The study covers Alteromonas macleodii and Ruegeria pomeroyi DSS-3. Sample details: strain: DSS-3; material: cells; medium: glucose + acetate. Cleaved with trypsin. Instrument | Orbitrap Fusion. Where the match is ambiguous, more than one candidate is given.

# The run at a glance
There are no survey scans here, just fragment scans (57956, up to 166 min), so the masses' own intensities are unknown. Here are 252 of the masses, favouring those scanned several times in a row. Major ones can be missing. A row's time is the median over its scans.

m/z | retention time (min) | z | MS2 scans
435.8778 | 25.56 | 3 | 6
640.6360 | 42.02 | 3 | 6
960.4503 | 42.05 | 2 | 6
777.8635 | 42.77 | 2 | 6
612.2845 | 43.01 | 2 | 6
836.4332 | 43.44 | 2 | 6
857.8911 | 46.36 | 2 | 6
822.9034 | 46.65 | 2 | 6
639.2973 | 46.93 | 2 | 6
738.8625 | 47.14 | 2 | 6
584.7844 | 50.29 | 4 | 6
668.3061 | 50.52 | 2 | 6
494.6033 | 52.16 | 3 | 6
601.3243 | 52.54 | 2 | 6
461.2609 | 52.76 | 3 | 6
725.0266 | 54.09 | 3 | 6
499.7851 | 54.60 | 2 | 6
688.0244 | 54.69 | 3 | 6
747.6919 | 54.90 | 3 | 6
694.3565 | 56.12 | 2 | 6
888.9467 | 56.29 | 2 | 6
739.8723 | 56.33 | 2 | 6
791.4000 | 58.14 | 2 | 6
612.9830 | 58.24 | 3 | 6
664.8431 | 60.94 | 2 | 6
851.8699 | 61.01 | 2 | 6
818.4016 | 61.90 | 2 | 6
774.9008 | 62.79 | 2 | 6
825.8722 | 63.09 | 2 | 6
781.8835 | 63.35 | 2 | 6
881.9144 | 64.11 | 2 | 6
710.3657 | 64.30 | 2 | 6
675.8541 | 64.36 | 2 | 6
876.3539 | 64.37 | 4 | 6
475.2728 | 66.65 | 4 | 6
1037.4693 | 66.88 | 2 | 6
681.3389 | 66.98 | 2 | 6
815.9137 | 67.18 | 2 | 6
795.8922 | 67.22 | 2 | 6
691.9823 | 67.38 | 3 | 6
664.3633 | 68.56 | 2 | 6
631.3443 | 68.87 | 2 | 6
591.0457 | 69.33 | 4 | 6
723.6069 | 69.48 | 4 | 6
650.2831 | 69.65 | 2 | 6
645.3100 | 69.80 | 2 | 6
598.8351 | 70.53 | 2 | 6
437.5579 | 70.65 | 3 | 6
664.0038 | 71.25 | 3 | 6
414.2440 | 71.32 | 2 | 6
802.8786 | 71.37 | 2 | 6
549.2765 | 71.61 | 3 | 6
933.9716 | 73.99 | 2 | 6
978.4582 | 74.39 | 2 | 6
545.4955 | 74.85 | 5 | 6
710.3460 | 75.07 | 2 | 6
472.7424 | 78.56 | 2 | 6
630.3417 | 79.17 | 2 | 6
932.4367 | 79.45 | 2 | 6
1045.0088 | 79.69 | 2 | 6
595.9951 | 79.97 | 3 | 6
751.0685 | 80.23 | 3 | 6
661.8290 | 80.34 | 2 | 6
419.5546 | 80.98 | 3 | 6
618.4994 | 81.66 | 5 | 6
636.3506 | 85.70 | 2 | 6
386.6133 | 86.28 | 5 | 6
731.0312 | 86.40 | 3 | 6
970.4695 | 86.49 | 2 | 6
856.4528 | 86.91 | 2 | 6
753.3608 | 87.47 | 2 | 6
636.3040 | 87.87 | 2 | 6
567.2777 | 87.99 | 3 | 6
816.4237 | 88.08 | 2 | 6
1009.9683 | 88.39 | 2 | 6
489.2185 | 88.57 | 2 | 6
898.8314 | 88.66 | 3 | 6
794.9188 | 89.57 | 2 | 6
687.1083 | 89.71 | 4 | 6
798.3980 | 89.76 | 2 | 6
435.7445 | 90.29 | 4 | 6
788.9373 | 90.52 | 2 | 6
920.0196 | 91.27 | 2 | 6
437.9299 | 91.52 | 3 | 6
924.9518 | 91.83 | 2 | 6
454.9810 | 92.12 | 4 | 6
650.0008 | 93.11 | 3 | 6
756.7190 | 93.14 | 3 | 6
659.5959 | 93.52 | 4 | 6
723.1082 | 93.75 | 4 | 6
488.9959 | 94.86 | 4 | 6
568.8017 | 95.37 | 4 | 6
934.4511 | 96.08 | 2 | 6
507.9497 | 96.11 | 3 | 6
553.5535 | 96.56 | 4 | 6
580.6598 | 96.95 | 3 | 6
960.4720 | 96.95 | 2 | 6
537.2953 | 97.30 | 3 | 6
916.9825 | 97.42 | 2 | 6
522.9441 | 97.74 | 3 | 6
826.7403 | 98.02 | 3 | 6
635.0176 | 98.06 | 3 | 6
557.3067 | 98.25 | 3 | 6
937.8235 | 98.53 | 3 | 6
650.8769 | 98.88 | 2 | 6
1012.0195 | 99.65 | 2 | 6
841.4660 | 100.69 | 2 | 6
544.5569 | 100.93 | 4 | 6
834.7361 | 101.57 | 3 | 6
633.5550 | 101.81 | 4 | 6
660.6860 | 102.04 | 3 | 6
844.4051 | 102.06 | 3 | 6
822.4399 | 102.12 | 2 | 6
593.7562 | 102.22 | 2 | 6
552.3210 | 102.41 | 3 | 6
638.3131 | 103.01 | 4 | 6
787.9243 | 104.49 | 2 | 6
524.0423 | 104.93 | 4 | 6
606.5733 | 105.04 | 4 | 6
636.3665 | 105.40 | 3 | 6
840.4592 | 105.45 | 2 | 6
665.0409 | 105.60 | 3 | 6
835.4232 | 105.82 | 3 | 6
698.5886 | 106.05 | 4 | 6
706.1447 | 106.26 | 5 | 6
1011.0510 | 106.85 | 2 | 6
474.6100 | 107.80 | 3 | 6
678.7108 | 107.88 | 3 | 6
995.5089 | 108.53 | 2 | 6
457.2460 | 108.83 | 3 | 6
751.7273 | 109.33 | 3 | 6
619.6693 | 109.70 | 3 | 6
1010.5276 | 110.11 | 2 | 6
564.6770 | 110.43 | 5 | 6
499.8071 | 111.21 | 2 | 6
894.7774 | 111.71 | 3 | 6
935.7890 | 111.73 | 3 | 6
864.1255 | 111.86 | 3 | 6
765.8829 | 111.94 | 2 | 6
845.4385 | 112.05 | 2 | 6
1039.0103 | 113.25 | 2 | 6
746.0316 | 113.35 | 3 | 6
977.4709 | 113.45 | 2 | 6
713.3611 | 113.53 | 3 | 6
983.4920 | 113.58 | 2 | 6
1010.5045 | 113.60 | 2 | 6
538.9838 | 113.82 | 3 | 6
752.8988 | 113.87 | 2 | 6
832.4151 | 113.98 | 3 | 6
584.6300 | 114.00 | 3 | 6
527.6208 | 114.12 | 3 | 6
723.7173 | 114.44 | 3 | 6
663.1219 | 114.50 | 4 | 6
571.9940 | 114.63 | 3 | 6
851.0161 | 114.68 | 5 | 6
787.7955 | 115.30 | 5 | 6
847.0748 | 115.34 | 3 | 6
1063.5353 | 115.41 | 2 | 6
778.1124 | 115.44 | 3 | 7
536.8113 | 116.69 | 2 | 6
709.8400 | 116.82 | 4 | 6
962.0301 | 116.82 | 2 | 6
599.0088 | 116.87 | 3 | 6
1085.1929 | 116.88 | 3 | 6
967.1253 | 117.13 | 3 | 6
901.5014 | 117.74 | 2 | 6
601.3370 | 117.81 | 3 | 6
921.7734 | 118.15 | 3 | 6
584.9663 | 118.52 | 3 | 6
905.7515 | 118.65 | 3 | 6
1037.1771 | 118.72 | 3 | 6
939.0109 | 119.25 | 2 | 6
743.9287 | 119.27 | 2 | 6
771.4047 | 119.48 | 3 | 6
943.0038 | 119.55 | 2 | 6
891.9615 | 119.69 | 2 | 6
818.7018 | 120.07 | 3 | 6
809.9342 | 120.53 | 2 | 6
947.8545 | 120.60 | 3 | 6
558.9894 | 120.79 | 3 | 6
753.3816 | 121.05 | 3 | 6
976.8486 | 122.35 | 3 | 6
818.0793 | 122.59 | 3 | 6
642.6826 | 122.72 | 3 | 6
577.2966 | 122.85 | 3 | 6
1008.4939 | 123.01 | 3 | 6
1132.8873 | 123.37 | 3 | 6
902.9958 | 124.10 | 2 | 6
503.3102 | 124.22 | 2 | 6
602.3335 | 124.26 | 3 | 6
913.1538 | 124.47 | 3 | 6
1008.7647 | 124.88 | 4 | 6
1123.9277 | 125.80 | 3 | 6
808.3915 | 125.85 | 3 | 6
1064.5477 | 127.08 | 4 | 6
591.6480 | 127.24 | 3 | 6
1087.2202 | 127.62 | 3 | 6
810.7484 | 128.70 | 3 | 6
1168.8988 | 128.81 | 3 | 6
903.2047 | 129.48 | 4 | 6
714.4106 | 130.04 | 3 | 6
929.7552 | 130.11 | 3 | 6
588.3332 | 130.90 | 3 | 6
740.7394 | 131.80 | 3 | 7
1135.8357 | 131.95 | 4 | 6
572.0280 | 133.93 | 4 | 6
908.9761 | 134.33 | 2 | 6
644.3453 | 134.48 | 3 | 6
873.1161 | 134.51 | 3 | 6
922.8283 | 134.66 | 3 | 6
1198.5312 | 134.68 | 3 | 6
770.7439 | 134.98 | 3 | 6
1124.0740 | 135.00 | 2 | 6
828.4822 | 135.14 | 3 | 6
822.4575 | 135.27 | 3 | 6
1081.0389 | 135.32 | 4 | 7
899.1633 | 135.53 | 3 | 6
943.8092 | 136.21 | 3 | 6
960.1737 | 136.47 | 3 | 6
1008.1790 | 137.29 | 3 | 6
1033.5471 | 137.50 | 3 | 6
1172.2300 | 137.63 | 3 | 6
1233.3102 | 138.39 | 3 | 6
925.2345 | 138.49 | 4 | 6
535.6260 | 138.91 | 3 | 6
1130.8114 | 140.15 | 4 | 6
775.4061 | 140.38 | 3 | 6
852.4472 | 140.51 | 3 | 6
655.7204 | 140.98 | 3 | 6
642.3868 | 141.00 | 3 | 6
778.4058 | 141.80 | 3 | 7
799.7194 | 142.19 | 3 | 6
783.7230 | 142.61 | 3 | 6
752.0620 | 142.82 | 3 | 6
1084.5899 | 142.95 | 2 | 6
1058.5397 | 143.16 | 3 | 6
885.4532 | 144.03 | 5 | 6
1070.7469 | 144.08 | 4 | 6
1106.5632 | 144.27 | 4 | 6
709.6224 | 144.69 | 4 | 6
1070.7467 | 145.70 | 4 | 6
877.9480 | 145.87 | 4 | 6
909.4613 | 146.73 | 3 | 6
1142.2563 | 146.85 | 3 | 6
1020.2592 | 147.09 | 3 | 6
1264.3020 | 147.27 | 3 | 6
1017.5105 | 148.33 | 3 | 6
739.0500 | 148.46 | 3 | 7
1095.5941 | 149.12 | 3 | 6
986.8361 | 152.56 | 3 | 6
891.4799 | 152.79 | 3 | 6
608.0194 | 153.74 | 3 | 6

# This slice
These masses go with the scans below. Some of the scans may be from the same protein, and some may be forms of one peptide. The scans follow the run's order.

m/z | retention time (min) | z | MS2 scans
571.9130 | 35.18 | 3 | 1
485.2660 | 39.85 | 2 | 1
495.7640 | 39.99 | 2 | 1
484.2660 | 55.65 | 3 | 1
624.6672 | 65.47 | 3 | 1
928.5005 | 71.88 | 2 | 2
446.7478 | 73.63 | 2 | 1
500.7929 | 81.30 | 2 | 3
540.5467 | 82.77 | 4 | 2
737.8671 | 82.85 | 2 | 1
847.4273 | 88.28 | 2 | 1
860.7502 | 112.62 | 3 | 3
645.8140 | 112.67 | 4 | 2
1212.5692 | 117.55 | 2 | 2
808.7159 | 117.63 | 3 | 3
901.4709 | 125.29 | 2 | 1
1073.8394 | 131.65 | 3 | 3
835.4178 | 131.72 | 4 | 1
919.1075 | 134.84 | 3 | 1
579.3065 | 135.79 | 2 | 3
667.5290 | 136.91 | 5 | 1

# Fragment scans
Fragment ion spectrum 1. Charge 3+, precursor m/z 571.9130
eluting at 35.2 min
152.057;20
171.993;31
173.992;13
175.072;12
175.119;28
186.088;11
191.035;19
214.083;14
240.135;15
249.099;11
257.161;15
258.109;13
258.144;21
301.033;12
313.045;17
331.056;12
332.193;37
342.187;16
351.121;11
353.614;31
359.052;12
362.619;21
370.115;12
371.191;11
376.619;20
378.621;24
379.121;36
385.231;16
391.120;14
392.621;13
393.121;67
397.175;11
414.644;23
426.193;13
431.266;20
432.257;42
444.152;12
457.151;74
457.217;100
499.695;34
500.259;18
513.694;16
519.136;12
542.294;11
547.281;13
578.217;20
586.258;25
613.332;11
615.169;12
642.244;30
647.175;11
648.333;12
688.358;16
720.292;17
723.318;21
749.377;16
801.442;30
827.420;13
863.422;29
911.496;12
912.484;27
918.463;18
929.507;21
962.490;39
Match: no peptide assigned

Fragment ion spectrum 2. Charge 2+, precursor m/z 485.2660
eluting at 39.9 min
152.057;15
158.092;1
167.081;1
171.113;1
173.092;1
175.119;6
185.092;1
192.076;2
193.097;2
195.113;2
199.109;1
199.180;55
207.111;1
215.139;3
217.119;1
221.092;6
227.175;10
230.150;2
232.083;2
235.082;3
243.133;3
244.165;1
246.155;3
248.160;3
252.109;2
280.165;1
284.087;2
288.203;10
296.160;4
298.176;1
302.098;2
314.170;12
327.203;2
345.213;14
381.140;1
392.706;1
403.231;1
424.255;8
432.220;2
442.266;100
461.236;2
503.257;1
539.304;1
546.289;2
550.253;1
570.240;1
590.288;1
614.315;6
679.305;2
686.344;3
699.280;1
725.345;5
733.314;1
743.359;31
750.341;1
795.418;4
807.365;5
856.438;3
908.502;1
Match: LIEGDPPTK
Certainty: firm
Assignments: [(248.16, "y2"), (345.21, "y3"), (442.27, "y4"), (614.32, "y6"), (743.36, "y7"), (856.44, "y8"), (227.18, "b2"), (230.15, "y2-H2O"), (327.20, "y3-H2O"), (424.26, "y4-H2O"), (725.35, "y7-H2O"), (199.18, "a2"), (171.11, "internal PT-CO"), (195.11, "internal PP"), (199.11, "internal PT"), (215.14, "internal IE-CO"), (243.13, "internal IE"), (284.09, "internal EGD-H2O"), (296.16, "internal PPT"), (302.10, "internal EGD")]

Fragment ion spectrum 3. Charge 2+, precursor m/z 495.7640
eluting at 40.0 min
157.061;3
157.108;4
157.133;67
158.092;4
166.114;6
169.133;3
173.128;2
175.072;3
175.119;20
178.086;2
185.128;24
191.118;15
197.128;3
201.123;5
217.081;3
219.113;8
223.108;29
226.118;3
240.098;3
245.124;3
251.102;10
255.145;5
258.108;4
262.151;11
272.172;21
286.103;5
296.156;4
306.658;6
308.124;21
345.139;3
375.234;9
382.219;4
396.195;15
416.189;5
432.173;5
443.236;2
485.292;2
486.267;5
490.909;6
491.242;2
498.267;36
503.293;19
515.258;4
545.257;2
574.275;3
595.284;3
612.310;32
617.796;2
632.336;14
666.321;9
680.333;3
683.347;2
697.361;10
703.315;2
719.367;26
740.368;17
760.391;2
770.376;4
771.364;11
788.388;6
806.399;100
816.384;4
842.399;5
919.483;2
Match: ALSSEQISR
Certainty: firm
Assignments: [(175.12, "y1"), (262.15, "y2"), (375.23, "y3"), (503.29, "y4"), (632.34, "y5"), (719.37, "y6"), (806.40, "y7"), (919.48, "y8"), (185.13, "b2"), (157.11, "y1-H2O"), (158.09, "y1-NH3"), (245.12, "y2-NH3"), (486.27, "y4-NH3"), (788.39, "y7-H2O"), (157.13, "a2"), (157.06, "internal SS-H2O"), (173.13, "internal LS-CO"), (175.07, "internal SS"), (201.12, "internal LS"), (217.08, "internal SE"), (240.10, "internal EQ-H2O"), (258.11, "internal EQ"), (345.14, "internal SEQ"), (432.17, "internal SSEQ")]

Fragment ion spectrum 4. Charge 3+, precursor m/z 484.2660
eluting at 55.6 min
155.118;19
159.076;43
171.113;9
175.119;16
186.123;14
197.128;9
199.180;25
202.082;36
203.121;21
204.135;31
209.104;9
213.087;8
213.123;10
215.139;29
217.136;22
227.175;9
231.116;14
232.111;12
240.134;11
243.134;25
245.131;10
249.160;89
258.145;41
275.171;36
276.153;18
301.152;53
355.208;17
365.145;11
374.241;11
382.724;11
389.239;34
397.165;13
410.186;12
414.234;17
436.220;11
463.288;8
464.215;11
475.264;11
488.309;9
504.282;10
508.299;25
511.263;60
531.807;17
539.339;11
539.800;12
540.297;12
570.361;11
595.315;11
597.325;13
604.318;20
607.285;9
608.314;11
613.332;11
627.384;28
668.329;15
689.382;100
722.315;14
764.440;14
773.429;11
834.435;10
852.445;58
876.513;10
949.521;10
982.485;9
Match: SAVMLANHGPVVAGK
Certainty: firm
Assignments: [(204.14, "y2"), (275.17, "y3"), (374.24, "y4"), (570.36, "y6"), (627.38, "y7"), (764.44, "y8"), (382.72, "y8++"), (949.52, "y10"), (475.26, "y10++"), (531.81, "y11++"), (597.33, "y12++"), (159.08, "b2"), (258.15, "b3"), (186.12, "y2-H2O"), (240.13, "b3-H2O")]
Probable second peptide in the scan: AARPDPASFAIHAK (3+, m/z 484.60): y3 355.21, b5 511.26, b6 608.31, y7 773.43

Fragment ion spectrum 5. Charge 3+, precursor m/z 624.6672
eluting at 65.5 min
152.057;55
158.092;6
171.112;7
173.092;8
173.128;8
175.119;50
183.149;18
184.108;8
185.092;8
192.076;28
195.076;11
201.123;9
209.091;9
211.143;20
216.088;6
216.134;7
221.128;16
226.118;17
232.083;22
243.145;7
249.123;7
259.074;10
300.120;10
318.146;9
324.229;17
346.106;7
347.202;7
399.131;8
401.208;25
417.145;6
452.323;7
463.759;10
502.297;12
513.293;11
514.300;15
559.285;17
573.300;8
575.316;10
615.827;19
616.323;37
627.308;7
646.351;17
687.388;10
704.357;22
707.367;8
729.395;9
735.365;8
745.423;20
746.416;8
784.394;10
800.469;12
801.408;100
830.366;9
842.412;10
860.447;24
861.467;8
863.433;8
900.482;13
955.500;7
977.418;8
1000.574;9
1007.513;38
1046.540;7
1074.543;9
Match: QM[Oxidation]SASKPLLVPSDANGLK
Certainty: good
Assignments: [(216.13, "y4++"), (502.30, "y5"), (704.36, "y7"), (801.41, "y8"), (401.21, "y8++"), (900.48, "y9"), (259.07, "b2-NH3"), (346.11, "b3-NH3"), (417.15, "b4-NH3"), (842.41, "b8-NH3"), (300.12, "internal PSD"), (324.23, "internal PLL"), (452.32, "internal KPLL")]

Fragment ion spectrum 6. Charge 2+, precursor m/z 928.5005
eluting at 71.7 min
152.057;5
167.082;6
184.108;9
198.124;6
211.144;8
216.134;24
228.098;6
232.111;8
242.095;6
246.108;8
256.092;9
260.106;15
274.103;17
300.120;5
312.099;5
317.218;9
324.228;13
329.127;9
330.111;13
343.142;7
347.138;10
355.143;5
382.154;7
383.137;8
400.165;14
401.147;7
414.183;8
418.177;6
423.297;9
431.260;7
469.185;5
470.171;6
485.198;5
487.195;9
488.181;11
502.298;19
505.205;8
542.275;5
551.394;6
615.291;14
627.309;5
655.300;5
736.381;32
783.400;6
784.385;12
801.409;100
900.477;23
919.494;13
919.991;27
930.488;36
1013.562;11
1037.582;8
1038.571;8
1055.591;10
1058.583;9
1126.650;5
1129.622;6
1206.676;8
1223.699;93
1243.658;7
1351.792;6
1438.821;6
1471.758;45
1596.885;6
Relative to scan 5, the neutral mass is about 15.99 Da lighter. Shared peaks include scan 5's y5, y8 and y9.
Match: QMSASKPLLVPSDANGLK
Certainty: firm
Assignments: [(317.22, "y3"), (431.26, "y4"), (502.30, "y5"), (801.41, "y8"), (900.48, "y9"), (1013.56, "y10"), (1126.65, "y11"), (1223.70, "y12"), (1351.79, "y13"), (1438.82, "y14"), (1596.89, "y16"), (260.11, "b2"), (347.14, "b3"), (418.18, "b4"), (505.21, "b5"), (1055.59, "b10"), (783.40, "y8-H2O"), (784.39, "y8-NH3"), (1206.68, "y12-NH3"), (242.10, "b2-H2O"), (329.13, "b3-H2O"), (330.11, "b3-NH3"), (400.17, "b4-H2O"), (401.15, "b4-NH3"), (487.20, "b5-H2O"), (488.18, "b5-NH3"), (615.29, "b6-H2O"), (1037.58, "b10-H2O"), (1038.57, "b10-NH3"), (232.11, "a2"), (919.49, "precursor-H2O++"), (919.99, "precursor-NH3++"), (198.12, "internal SK-H2O"), (211.14, "internal PL"), (216.13, "internal SK"), (228.10, "internal SAS-H2O"), (246.11, "internal SAS"), (256.09, "internal SDA-H2O"), (274.10, "internal SDA"), (300.12, "internal PSD"), (324.23, "internal PLL"), (423.30, "internal PLLV"), (485.20, "internal PSDAN")]

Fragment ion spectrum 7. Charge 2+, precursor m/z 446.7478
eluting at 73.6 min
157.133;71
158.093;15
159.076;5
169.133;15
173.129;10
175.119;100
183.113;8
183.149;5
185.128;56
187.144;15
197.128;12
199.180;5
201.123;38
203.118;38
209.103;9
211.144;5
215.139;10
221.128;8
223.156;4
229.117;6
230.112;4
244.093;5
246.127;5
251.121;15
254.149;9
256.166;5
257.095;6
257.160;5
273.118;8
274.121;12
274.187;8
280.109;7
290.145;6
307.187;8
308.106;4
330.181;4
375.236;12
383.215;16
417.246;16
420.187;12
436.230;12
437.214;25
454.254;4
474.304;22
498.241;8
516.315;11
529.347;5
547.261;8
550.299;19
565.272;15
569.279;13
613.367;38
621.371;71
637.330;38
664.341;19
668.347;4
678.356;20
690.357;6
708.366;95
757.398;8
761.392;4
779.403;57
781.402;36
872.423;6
Match: LAASLFDR
Certainty: firm
Assignments: [(175.12, "y1"), (290.15, "y2"), (437.21, "y3"), (550.30, "y4"), (637.33, "y5"), (708.37, "y6"), (779.40, "y7"), (185.13, "b2"), (256.17, "b3"), (158.09, "y1-NH3"), (273.12, "y2-NH3"), (420.19, "y3-NH3"), (690.36, "y6-H2O"), (761.39, "y7-H2O"), (157.13, "a2"), (159.08, "internal AS"), (173.13, "internal SL-CO"), (183.11, "internal SL-H2O"), (201.12, "internal SL"), (230.11, "internal AAS")]

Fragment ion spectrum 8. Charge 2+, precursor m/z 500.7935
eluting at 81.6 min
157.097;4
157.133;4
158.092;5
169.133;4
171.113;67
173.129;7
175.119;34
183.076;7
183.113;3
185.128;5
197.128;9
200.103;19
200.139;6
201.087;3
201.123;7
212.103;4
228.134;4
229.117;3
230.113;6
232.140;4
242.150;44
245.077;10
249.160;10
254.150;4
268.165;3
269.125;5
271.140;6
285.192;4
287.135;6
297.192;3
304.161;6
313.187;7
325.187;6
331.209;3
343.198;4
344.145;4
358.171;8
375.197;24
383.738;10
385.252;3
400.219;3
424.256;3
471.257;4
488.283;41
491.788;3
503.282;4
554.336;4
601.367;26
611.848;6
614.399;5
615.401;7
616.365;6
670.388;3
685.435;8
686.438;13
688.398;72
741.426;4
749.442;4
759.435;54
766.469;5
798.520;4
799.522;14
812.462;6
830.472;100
Match: GIAASLLAER
Certainty: firm
Assignments: [(175.12, "y1"), (304.16, "y2"), (375.20, "y3"), (488.28, "y4"), (601.37, "y5"), (688.40, "y6"), (759.44, "y7"), (830.47, "y8"), (171.11, "b2"), (242.15, "b3"), (313.19, "b4"), (400.22, "b5"), (158.09, "y1-NH3"), (287.14, "y2-NH3"), (358.17, "y3-NH3"), (471.26, "y4-NH3"), (670.39, "y6-H2O"), (741.43, "y7-H2O"), (812.46, "y8-H2O"), (285.19, "a4"), (491.79, "precursor-H2O++"), (157.13, "internal IA-CO"), (173.13, "internal SL-CO"), (183.08, "internal AE-H2O"), (183.11, "internal SL-H2O"), (185.13, "internal IA"), (201.09, "internal AE"), (201.12, "internal SL"), (212.10, "internal AAS-H2O"), (230.11, "internal AAS"), (343.20, "internal IAAS")]
Probable second peptide in the scan: AQIAGLLVGR (2+, m/z 499.31): b2 200.10, y2 232.14, y3 331.21, y6 614.40, y7 685.44, y8 798.52

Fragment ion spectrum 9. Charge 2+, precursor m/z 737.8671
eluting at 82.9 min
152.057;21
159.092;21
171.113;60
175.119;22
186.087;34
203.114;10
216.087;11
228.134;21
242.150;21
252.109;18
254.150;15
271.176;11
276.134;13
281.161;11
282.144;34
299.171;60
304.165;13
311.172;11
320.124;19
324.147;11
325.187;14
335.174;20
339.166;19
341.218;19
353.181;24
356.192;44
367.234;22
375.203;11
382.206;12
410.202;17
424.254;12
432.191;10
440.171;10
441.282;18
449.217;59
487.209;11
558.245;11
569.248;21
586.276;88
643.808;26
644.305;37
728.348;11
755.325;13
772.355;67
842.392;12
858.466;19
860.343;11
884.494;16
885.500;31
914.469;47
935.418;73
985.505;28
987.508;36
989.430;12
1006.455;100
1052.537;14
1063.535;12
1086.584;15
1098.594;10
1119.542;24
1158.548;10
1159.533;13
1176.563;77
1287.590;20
Match: GLQGLAYWHNGMK
Certainty: firm
Assignments: [(335.17, "y3"), (449.22, "y4"), (586.28, "y5"), (772.36, "y6"), (935.42, "y7"), (1006.46, "y8"), (1119.54, "y9"), (1176.56, "y10"), (171.11, "b2"), (299.17, "b3"), (356.19, "b4"), (432.19, "y4-NH3"), (569.25, "y5-NH3"), (755.33, "y6-NH3"), (989.43, "y8-NH3"), (1159.53, "y10-NH3"), (1287.59, "y11-NH3"), (644.31, "y11-NH3++"), (281.16, "b3-H2O"), (282.14, "b3-NH3"), (339.17, "b4-NH3"), (271.18, "a3"), (186.09, "internal QG"), (242.15, "internal LQ"), (252.11, "internal HN"), (324.15, "internal WH"), (440.17, "internal HNGM"), (487.21, "internal YWH"), (558.25, "internal AYWH"), (159.09, "Imm-W")]

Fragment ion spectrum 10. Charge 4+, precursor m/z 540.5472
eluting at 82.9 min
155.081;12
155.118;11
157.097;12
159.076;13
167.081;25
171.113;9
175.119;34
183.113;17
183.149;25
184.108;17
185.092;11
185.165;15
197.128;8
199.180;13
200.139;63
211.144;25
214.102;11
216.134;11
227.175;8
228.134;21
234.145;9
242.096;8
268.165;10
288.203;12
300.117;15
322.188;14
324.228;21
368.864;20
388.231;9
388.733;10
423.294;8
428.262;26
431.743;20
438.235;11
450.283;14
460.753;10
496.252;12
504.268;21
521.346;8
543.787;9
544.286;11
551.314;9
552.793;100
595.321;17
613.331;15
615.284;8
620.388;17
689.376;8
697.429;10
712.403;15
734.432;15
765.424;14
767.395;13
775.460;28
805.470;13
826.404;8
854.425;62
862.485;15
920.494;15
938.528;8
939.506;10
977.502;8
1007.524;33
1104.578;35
Relative to scan 6, the neutral mass is about 303.17 Da heavier. Shifted by that mass: that scan's y3 to 620.39 (y5 here), y4 to 734.43 (y6 here), y5 to 805.47 (y7 here), y8 to 1104.58 (y10 here).
Match: QMSASKPLLVPSDANGLKFR
Certainty: good
Assignments: [(175.12, "y1"), (322.19, "y2"), (450.28, "y3"), (620.39, "y5"), (734.43, "y6"), (805.47, "y7"), (920.49, "y8"), (460.75, "y8++"), (1007.52, "y9"), (504.27, "y9++"), (1104.58, "y10"), (552.79, "y10++"), (368.86, "y10+++"), (613.33, "b18+++"), (543.79, "y10-H2O++"), (544.29, "y10-NH3++"), (242.10, "b2-H2O"), (615.28, "b6-H2O"), (826.40, "b8-NH3"), (939.51, "b9-NH3"), (300.12, "internal PSD"), (324.23, "internal PLL"), (423.29, "internal PLLV")]

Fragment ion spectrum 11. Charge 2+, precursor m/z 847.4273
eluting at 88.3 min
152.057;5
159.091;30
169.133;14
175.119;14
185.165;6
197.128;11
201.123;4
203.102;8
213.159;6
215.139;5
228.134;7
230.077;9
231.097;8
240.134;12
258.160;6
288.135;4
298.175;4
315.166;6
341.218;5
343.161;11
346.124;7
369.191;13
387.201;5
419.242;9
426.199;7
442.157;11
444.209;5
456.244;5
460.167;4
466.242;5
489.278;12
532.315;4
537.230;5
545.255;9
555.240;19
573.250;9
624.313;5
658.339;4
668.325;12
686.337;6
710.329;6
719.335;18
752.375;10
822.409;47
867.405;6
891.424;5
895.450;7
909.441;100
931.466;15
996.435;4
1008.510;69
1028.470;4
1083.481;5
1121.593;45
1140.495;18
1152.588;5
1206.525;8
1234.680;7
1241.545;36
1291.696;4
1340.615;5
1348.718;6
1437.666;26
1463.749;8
Match: TEDGGLLVSPTGTSFGR
Certainty: good
Assignments: [(175.12, "y1"), (466.24, "y4"), (624.31, "y6"), (822.41, "y8"), (909.44, "y9"), (1008.51, "y10"), (1121.59, "y11"), (1234.68, "y12"), (1291.70, "y13"), (1348.72, "y14"), (1463.75, "y15"), (231.10, "b2"), (346.12, "b3"), (460.17, "b5"), (573.25, "b6"), (686.34, "b7"), (891.42, "y9-H2O"), (442.16, "b5-H2O"), (555.24, "b6-H2O"), (668.33, "b7-H2O"), (203.10, "a2"), (545.26, "a6"), (658.34, "a7"), (185.17, "internal LV-CO"), (213.16, "internal LV"), (228.13, "internal GGL"), (230.08, "internal DGG"), (341.22, "internal GGLL"), (343.16, "internal DGGL"), (444.21, "internal PTGTS")]

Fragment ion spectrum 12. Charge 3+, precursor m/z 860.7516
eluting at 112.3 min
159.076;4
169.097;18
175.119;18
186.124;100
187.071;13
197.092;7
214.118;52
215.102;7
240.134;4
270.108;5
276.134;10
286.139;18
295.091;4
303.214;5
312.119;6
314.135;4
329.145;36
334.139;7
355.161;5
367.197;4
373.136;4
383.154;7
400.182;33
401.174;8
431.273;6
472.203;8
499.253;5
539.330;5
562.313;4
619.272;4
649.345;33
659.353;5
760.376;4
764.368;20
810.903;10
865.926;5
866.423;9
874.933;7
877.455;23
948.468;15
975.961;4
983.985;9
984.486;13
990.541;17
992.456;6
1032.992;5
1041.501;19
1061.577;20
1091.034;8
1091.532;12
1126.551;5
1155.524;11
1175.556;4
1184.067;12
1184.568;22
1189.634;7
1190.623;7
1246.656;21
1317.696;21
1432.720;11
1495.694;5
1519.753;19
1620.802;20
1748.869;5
Match: NVDAVDAFQTSDAGQALLDSMQKR
Certainty: firm
Assignments: [(175.12, "y1"), (303.21, "y2"), (431.27, "y3"), (562.31, "y4"), (649.35, "y5"), (764.37, "y6"), (877.46, "y7"), (990.54, "y8"), (1061.58, "y9"), (1189.63, "y10"), (1246.66, "y11"), (1317.70, "y12"), (659.35, "y12++"), (1432.72, "y13"), (1519.75, "y14"), (760.38, "y14++"), (1620.80, "y15"), (810.90, "y15++"), (1748.87, "y16"), (874.93, "y16++"), (948.47, "y17++"), (983.99, "y18++"), (1041.50, "y19++"), (1091.03, "y20++"), (1126.55, "y21++"), (1184.07, "y22++"), (214.12, "b2"), (329.15, "b3"), (400.18, "b4"), (499.25, "b5"), (865.93, "y16-H2O++"), (866.42, "y16-NH3++"), (1032.99, "y19-NH3++"), (1175.56, "y22-NH3++"), (197.09, "b2-NH3"), (312.12, "b3-NH3"), (383.15, "b4-NH3"), (186.12, "a2"), (159.08, "internal DA-CO"), (187.07, "internal DA"), (215.10, "internal VD"), (276.13, "internal FQ"), (286.14, "internal VDA"), (334.14, "internal DAF"), (984.49, "y18++ M+1"), (1091.53, "y20++ M+1"), (1184.57, "y22++ M+1")]

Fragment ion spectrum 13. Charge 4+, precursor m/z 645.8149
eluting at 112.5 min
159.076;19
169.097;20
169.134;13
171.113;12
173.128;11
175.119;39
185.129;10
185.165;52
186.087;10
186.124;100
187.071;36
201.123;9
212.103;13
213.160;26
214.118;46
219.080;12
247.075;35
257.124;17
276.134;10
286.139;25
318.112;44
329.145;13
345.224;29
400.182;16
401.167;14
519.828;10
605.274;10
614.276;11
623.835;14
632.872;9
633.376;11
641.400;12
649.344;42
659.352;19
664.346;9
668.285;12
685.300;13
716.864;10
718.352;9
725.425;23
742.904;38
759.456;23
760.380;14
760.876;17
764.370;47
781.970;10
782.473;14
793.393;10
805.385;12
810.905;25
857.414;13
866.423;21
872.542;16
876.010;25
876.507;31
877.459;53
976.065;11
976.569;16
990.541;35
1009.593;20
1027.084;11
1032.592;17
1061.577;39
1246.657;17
Same neutral mass as scan 12, in a different charge state and at about the same time. Recurring here: that scan's y6, y7, y8, y9, y11, y12++, y14++ and y15++.
Match: NVDAVDAFQTSDAGQALLDSMQKR
Certainty: firm
Assignments: [(175.12, "y1"), (649.34, "y5"), (764.37, "y6"), (877.46, "y7"), (990.54, "y8"), (1061.58, "y9"), (1246.66, "y11"), (623.84, "y11++"), (659.35, "y12++"), (716.86, "y13++"), (760.38, "y14++"), (810.91, "y15++"), (214.12, "b2"), (329.15, "b3"), (400.18, "b4"), (614.28, "b6"), (866.42, "y16-NH3++"), (668.29, "b7-NH3"), (186.12, "a2"), (159.08, "internal DA-CO"), (171.11, "internal AV"), (185.13, "internal AL"), (186.09, "internal GQ"), (187.07, "internal DA"), (219.08, "internal SM"), (257.12, "internal AGQ"), (276.13, "internal FQ"), (286.14, "internal VDA"), (401.17, "internal DAVD"), (760.88, "y14++ M+1")]

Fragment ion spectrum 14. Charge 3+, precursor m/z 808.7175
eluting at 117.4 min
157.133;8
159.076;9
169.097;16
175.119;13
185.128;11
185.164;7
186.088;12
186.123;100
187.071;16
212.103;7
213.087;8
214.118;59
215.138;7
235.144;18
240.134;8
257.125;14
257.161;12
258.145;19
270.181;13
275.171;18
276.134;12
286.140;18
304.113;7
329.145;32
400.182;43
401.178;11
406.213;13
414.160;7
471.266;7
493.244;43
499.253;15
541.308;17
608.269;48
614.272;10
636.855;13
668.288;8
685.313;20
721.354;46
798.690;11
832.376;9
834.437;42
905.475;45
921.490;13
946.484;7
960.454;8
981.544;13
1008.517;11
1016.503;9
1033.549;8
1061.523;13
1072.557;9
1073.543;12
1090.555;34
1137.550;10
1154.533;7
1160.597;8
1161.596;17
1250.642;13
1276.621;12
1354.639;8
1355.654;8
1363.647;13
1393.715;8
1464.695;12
Against scan 13, this peptide measures about 156.10 Da lighter. The peaks in common include scan 13's b2, b3, b4 and b6. Shifted by that mass: scan 13's y5 to 493.24 (y4 here), y6 to 608.27 (y5 here), y7 to 721.35 (y6 here), y8 to 834.44 (y7 here), y9 to 905.48 (y8 here).
Match: NVDAVDAFQTSDAGQALLDSMQK
Certainty: firm
Assignments: [(275.17, "y2"), (406.21, "y3"), (493.24, "y4"), (608.27, "y5"), (721.35, "y6"), (834.44, "y7"), (905.48, "y8"), (1090.56, "y10"), (1161.60, "y11"), (1276.62, "y12"), (1363.65, "y13"), (1464.70, "y14"), (214.12, "b2"), (329.15, "b3"), (400.18, "b4"), (499.25, "b5"), (614.27, "b6"), (685.31, "b7"), (832.38, "b8"), (257.16, "y2-H2O"), (258.15, "y2-NH3"), (1016.50, "y9-NH3"), (668.29, "b7-NH3"), (186.12, "a2"), (157.13, "internal AL-CO"), (159.08, "internal DA-CO"), (185.13, "internal AL"), (186.09, "internal GQ"), (187.07, "internal DA"), (257.13, "internal AGQ"), (276.13, "internal FQ"), (286.14, "internal VDA"), (304.11, "internal TSD")]

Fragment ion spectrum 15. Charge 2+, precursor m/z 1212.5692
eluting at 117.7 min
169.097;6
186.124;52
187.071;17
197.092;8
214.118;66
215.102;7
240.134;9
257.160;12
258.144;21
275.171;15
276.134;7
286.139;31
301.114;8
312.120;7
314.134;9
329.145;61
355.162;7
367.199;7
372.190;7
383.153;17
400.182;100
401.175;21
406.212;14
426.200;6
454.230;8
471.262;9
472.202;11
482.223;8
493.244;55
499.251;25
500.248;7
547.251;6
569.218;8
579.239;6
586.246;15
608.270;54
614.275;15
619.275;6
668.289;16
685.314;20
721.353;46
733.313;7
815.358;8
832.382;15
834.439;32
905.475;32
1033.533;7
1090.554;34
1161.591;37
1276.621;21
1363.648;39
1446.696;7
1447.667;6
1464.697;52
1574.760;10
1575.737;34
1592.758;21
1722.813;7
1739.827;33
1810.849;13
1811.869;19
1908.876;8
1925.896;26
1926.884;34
Same neutral mass as scan 14, in a different charge state and at about the same time. The peaks in common include that scan's y6, y7, y8, y10, y11, y12, y13 and y14.
Match: NVDAVDAFQTSDAGQALLDSMQK
Certainty: firm
Assignments: [(275.17, "y2"), (406.21, "y3"), (493.24, "y4"), (608.27, "y5"), (721.35, "y6"), (834.44, "y7"), (905.48, "y8"), (1033.53, "y9"), (1090.55, "y10"), (1161.59, "y11"), (1276.62, "y12"), (1363.65, "y13"), (1464.70, "y14"), (1592.76, "y15"), (1739.83, "y16"), (1810.85, "y17"), (1925.90, "y18"), (214.12, "b2"), (329.15, "b3"), (400.18, "b4"), (499.25, "b5"), (614.28, "b6"), (685.31, "b7"), (832.38, "b8"), (257.16, "y2-H2O"), (258.14, "y2-NH3"), (1446.70, "y14-H2O"), (1447.67, "y14-NH3"), (1574.76, "y15-H2O"), (1575.74, "y15-NH3"), (1722.81, "y16-NH3"), (1908.88, "y18-NH3"), (197.09, "b2-NH3"), (312.12, "b3-NH3"), (383.15, "b4-NH3"), (482.22, "b5-NH3"), (668.29, "b7-NH3"), (815.36, "b8-NH3"), (186.12, "a2"), (372.19, "a4"), (187.07, "internal DA"), (215.10, "internal VD"), (276.13, "internal FQ"), (286.14, "internal VDA"), (1926.88, "y18 M+1")]

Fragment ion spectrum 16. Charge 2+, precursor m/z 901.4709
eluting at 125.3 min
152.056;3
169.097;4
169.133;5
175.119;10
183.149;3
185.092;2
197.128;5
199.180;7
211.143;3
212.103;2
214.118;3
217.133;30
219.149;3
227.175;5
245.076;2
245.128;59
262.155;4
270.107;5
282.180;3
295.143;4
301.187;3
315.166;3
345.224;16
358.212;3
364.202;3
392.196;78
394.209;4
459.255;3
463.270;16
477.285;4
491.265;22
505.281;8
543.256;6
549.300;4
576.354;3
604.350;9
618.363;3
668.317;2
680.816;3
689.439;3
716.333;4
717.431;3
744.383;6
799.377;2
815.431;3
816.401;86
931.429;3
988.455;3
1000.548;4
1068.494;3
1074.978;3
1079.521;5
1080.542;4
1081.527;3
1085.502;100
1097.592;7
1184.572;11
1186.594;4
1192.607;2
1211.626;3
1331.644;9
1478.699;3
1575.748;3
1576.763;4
Match: LLPFFVPGDPAMGDAVR
Certainty: firm
Assignments: [(175.12, "y1"), (345.22, "y3"), (816.40, "y8"), (931.43, "y9"), (988.46, "y10"), (1085.50, "y11"), (543.26, "y11++"), (1184.57, "y12"), (1331.64, "y13"), (1478.70, "y14"), (1575.75, "y15"), (227.18, "b2"), (618.36, "b5"), (717.43, "b6"), (799.38, "y8-NH3"), (199.18, "a2"), (689.44, "a6"), (169.10, "internal PA"), (169.13, "internal VP-CO"), (183.15, "internal LP-CO"), (197.13, "internal VP"), (211.14, "internal LP"), (217.13, "internal PF-CO"), (245.13, "internal PF"), (270.11, "internal PGD"), (295.14, "internal FF"), (358.21, "internal LPF"), (392.20, "internal PFF"), (394.21, "internal FFV"), (491.27, "internal PFFV"), (505.28, "internal LPFF"), (1576.76, "y15 M+1")]

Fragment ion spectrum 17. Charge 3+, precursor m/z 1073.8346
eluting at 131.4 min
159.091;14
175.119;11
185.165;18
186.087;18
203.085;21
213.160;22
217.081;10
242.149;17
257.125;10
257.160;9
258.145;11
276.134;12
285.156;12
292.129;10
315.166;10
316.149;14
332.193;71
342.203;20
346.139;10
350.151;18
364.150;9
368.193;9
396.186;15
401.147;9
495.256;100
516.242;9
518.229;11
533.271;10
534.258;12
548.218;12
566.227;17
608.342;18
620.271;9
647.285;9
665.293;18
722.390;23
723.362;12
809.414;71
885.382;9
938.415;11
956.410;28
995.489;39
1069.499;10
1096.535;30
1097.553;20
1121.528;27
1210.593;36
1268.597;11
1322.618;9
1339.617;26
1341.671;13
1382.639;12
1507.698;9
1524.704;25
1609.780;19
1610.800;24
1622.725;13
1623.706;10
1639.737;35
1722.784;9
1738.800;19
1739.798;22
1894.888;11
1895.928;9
Match: MAFSEVYGALQQGVVDGQENTWSNIYGQK
Certainty: firm
Assignments: [(332.19, "y3"), (495.26, "y4"), (608.34, "y5"), (722.39, "y6"), (809.41, "y7"), (995.49, "y8"), (1096.54, "y9"), (1210.59, "y10"), (1339.62, "y11"), (1524.70, "y13"), (1639.74, "y14"), (1738.80, "y15"), (1894.89, "y17"), (203.09, "b2"), (350.15, "b3"), (566.23, "b5"), (665.29, "b6"), (885.38, "b8"), (956.41, "b9"), (1069.50, "b10"), (1382.64, "b13"), (257.16, "y2-H2O"), (258.15, "y2-NH3"), (315.17, "y3-NH3"), (1507.70, "y13-NH3"), (1622.73, "y14-NH3"), (548.22, "b5-H2O"), (647.29, "b6-H2O"), (938.42, "b9-H2O"), (186.09, "internal QG"), (217.08, "internal SE"), (242.15, "internal LQ"), (257.13, "internal QQ"), (285.16, "internal QGV"), (292.13, "internal YGA"), (316.15, "internal SEV"), (346.14, "internal FSE-H2O"), (364.15, "internal FSE"), (159.09, "Imm-W"), (1739.80, "y15 M+1")]

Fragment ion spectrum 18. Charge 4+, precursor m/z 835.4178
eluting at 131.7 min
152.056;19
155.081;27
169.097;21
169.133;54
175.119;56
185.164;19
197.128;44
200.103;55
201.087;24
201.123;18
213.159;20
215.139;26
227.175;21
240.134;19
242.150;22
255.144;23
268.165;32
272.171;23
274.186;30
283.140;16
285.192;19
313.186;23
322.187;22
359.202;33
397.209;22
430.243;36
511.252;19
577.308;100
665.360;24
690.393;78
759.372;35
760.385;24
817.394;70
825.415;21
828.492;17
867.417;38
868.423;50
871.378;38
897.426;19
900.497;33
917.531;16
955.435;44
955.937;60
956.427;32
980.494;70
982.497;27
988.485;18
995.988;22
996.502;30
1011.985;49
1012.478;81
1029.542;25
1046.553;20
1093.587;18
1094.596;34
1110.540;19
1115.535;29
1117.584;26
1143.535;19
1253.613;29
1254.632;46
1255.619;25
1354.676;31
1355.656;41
Match: no reliable match

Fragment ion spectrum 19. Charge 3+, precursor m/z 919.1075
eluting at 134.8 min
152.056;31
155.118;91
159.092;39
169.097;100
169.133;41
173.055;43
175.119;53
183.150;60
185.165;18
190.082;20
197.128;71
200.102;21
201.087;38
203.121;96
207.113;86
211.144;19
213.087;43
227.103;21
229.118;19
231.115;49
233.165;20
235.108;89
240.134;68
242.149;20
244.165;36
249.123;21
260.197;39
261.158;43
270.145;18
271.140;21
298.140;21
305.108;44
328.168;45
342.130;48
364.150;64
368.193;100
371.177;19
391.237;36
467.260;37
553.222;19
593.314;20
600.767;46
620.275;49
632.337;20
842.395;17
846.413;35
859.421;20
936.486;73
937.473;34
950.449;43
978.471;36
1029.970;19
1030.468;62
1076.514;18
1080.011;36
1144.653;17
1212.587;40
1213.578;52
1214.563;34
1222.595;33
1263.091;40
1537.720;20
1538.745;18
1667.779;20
Match: none found

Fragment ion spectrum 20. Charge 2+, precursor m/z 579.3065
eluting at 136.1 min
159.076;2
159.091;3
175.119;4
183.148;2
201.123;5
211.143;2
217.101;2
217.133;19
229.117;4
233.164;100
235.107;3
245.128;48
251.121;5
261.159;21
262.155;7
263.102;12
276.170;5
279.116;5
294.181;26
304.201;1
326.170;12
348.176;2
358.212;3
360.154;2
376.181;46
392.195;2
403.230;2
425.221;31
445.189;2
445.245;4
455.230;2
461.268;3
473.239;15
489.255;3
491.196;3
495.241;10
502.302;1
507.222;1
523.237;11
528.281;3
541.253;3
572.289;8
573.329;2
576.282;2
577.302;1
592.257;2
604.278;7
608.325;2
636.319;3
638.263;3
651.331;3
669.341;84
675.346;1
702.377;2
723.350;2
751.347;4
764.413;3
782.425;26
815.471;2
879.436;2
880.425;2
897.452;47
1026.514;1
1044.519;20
Match: LFDLPFMFK
Certainty: firm
Assignments: [(294.18, "y2"), (425.22, "y3"), (572.29, "y4"), (669.34, "y5"), (782.43, "y6"), (897.45, "y7"), (1044.52, "y8"), (261.16, "b2"), (276.17, "y2-H2O"), (879.44, "y7-H2O"), (880.43, "y7-NH3"), (1026.51, "y8-H2O"), (233.16, "a2"), (183.15, "internal LP-CO"), (201.12, "internal DL-CO"), (211.14, "internal LP"), (217.13, "internal PF-CO"), (229.12, "internal DL"), (235.11, "internal FD-CO"), (245.13, "internal PF"), (251.12, "internal FM-CO"), (263.10, "internal FD"), (279.12, "internal FM"), (326.17, "internal DLP"), (358.21, "internal LPF"), (473.24, "internal FDLP"), (489.26, "internal LPFM"), (523.24, "internal PFMF")]

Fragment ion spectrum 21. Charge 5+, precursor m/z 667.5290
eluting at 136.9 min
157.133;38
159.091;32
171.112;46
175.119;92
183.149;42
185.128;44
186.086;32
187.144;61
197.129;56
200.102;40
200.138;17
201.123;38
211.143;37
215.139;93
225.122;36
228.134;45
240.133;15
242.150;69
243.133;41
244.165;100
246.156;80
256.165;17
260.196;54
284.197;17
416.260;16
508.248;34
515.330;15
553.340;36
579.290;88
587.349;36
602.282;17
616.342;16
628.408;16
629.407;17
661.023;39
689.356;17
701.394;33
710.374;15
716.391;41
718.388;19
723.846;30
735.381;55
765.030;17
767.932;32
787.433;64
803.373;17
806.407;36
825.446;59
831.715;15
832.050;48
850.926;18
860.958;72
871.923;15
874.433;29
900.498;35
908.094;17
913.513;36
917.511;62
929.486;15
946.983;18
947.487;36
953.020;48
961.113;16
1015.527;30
Match: no confident match

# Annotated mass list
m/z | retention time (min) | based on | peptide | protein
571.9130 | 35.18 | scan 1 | unassigned | -
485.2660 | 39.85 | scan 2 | LIEGDPPTK | fucA
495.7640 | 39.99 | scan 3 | ALSSEQISR | fucA
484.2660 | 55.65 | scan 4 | SAVMLANHGPVVAGK | fucA
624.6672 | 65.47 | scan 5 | QM[Oxidation]SASKPLLVPSDANGLK | TRAP transporter solute receptor, DctP family (Q5LQ68)
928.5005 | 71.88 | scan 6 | QMSASKPLLVPSDANGLK | TRAP transporter solute receptor, DctP family (Q5LQ68)
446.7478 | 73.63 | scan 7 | LAASLFDR | fucA
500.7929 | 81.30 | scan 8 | GIAASLLAER | TRAP transporter solute receptor, DctP family (Q5LQ68)
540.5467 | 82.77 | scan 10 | QMSASKPLLVPSDANGLKFR | TRAP transporter solute receptor, DctP family (Q5LQ68)
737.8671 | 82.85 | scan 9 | GLQGLAYWHNGMK | TRAP transporter solute receptor, DctP family (Q5LQ68)
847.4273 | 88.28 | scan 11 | TEDGGLLVSPTGTSFGR | fucA
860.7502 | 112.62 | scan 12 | NVDAVDAFQTSDAGQALLDSMQKR | TRAP transporter solute receptor, DctP family (Q5LQ68)
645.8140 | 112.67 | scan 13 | NVDAVDAFQTSDAGQALLDSMQKR | TRAP transporter solute receptor, DctP family (Q5LQ68)
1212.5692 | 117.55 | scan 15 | NVDAVDAFQTSDAGQALLDSMQK | TRAP transporter solute receptor, DctP family (Q5LQ68)
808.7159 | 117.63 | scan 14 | NVDAVDAFQTSDAGQALLDSMQK | TRAP transporter solute receptor, DctP family (Q5LQ68)
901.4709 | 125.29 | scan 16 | LLPFFVPGDPAMGDAVR | fucA
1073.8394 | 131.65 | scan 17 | MAFSEVYGALQQGVVDGQENTWSNIYGQK | TRAP transporter solute receptor, DctP family (Q5LQ68)
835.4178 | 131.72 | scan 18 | unassigned | -
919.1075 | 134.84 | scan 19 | unassigned | -
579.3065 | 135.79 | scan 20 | LFDLPFMFK | TRAP transporter solute receptor, DctP family (Q5LQ68)
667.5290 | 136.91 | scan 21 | unassigned | -

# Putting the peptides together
- Scans 2, 3, 4, 7, 11 and 16: 6 peptides of 3-oxo-tetronate 4-phosphate decarboxylase (fucA, Q5LQD0). These scans cover residues 13-20, 34-50, 65-73, 130-146, 153-167 and 196-204 of its 215 residues.
- Scans 5, 6, 8, 9, 10, 12, 13, 14, 15, 17 and 20: 8 peptides of TRAP transporter solute receptor, DctP family (SPO2628, Q5LQ68). These scans cover residues 45-54, 107-172 and 193-221 of its 333 residues.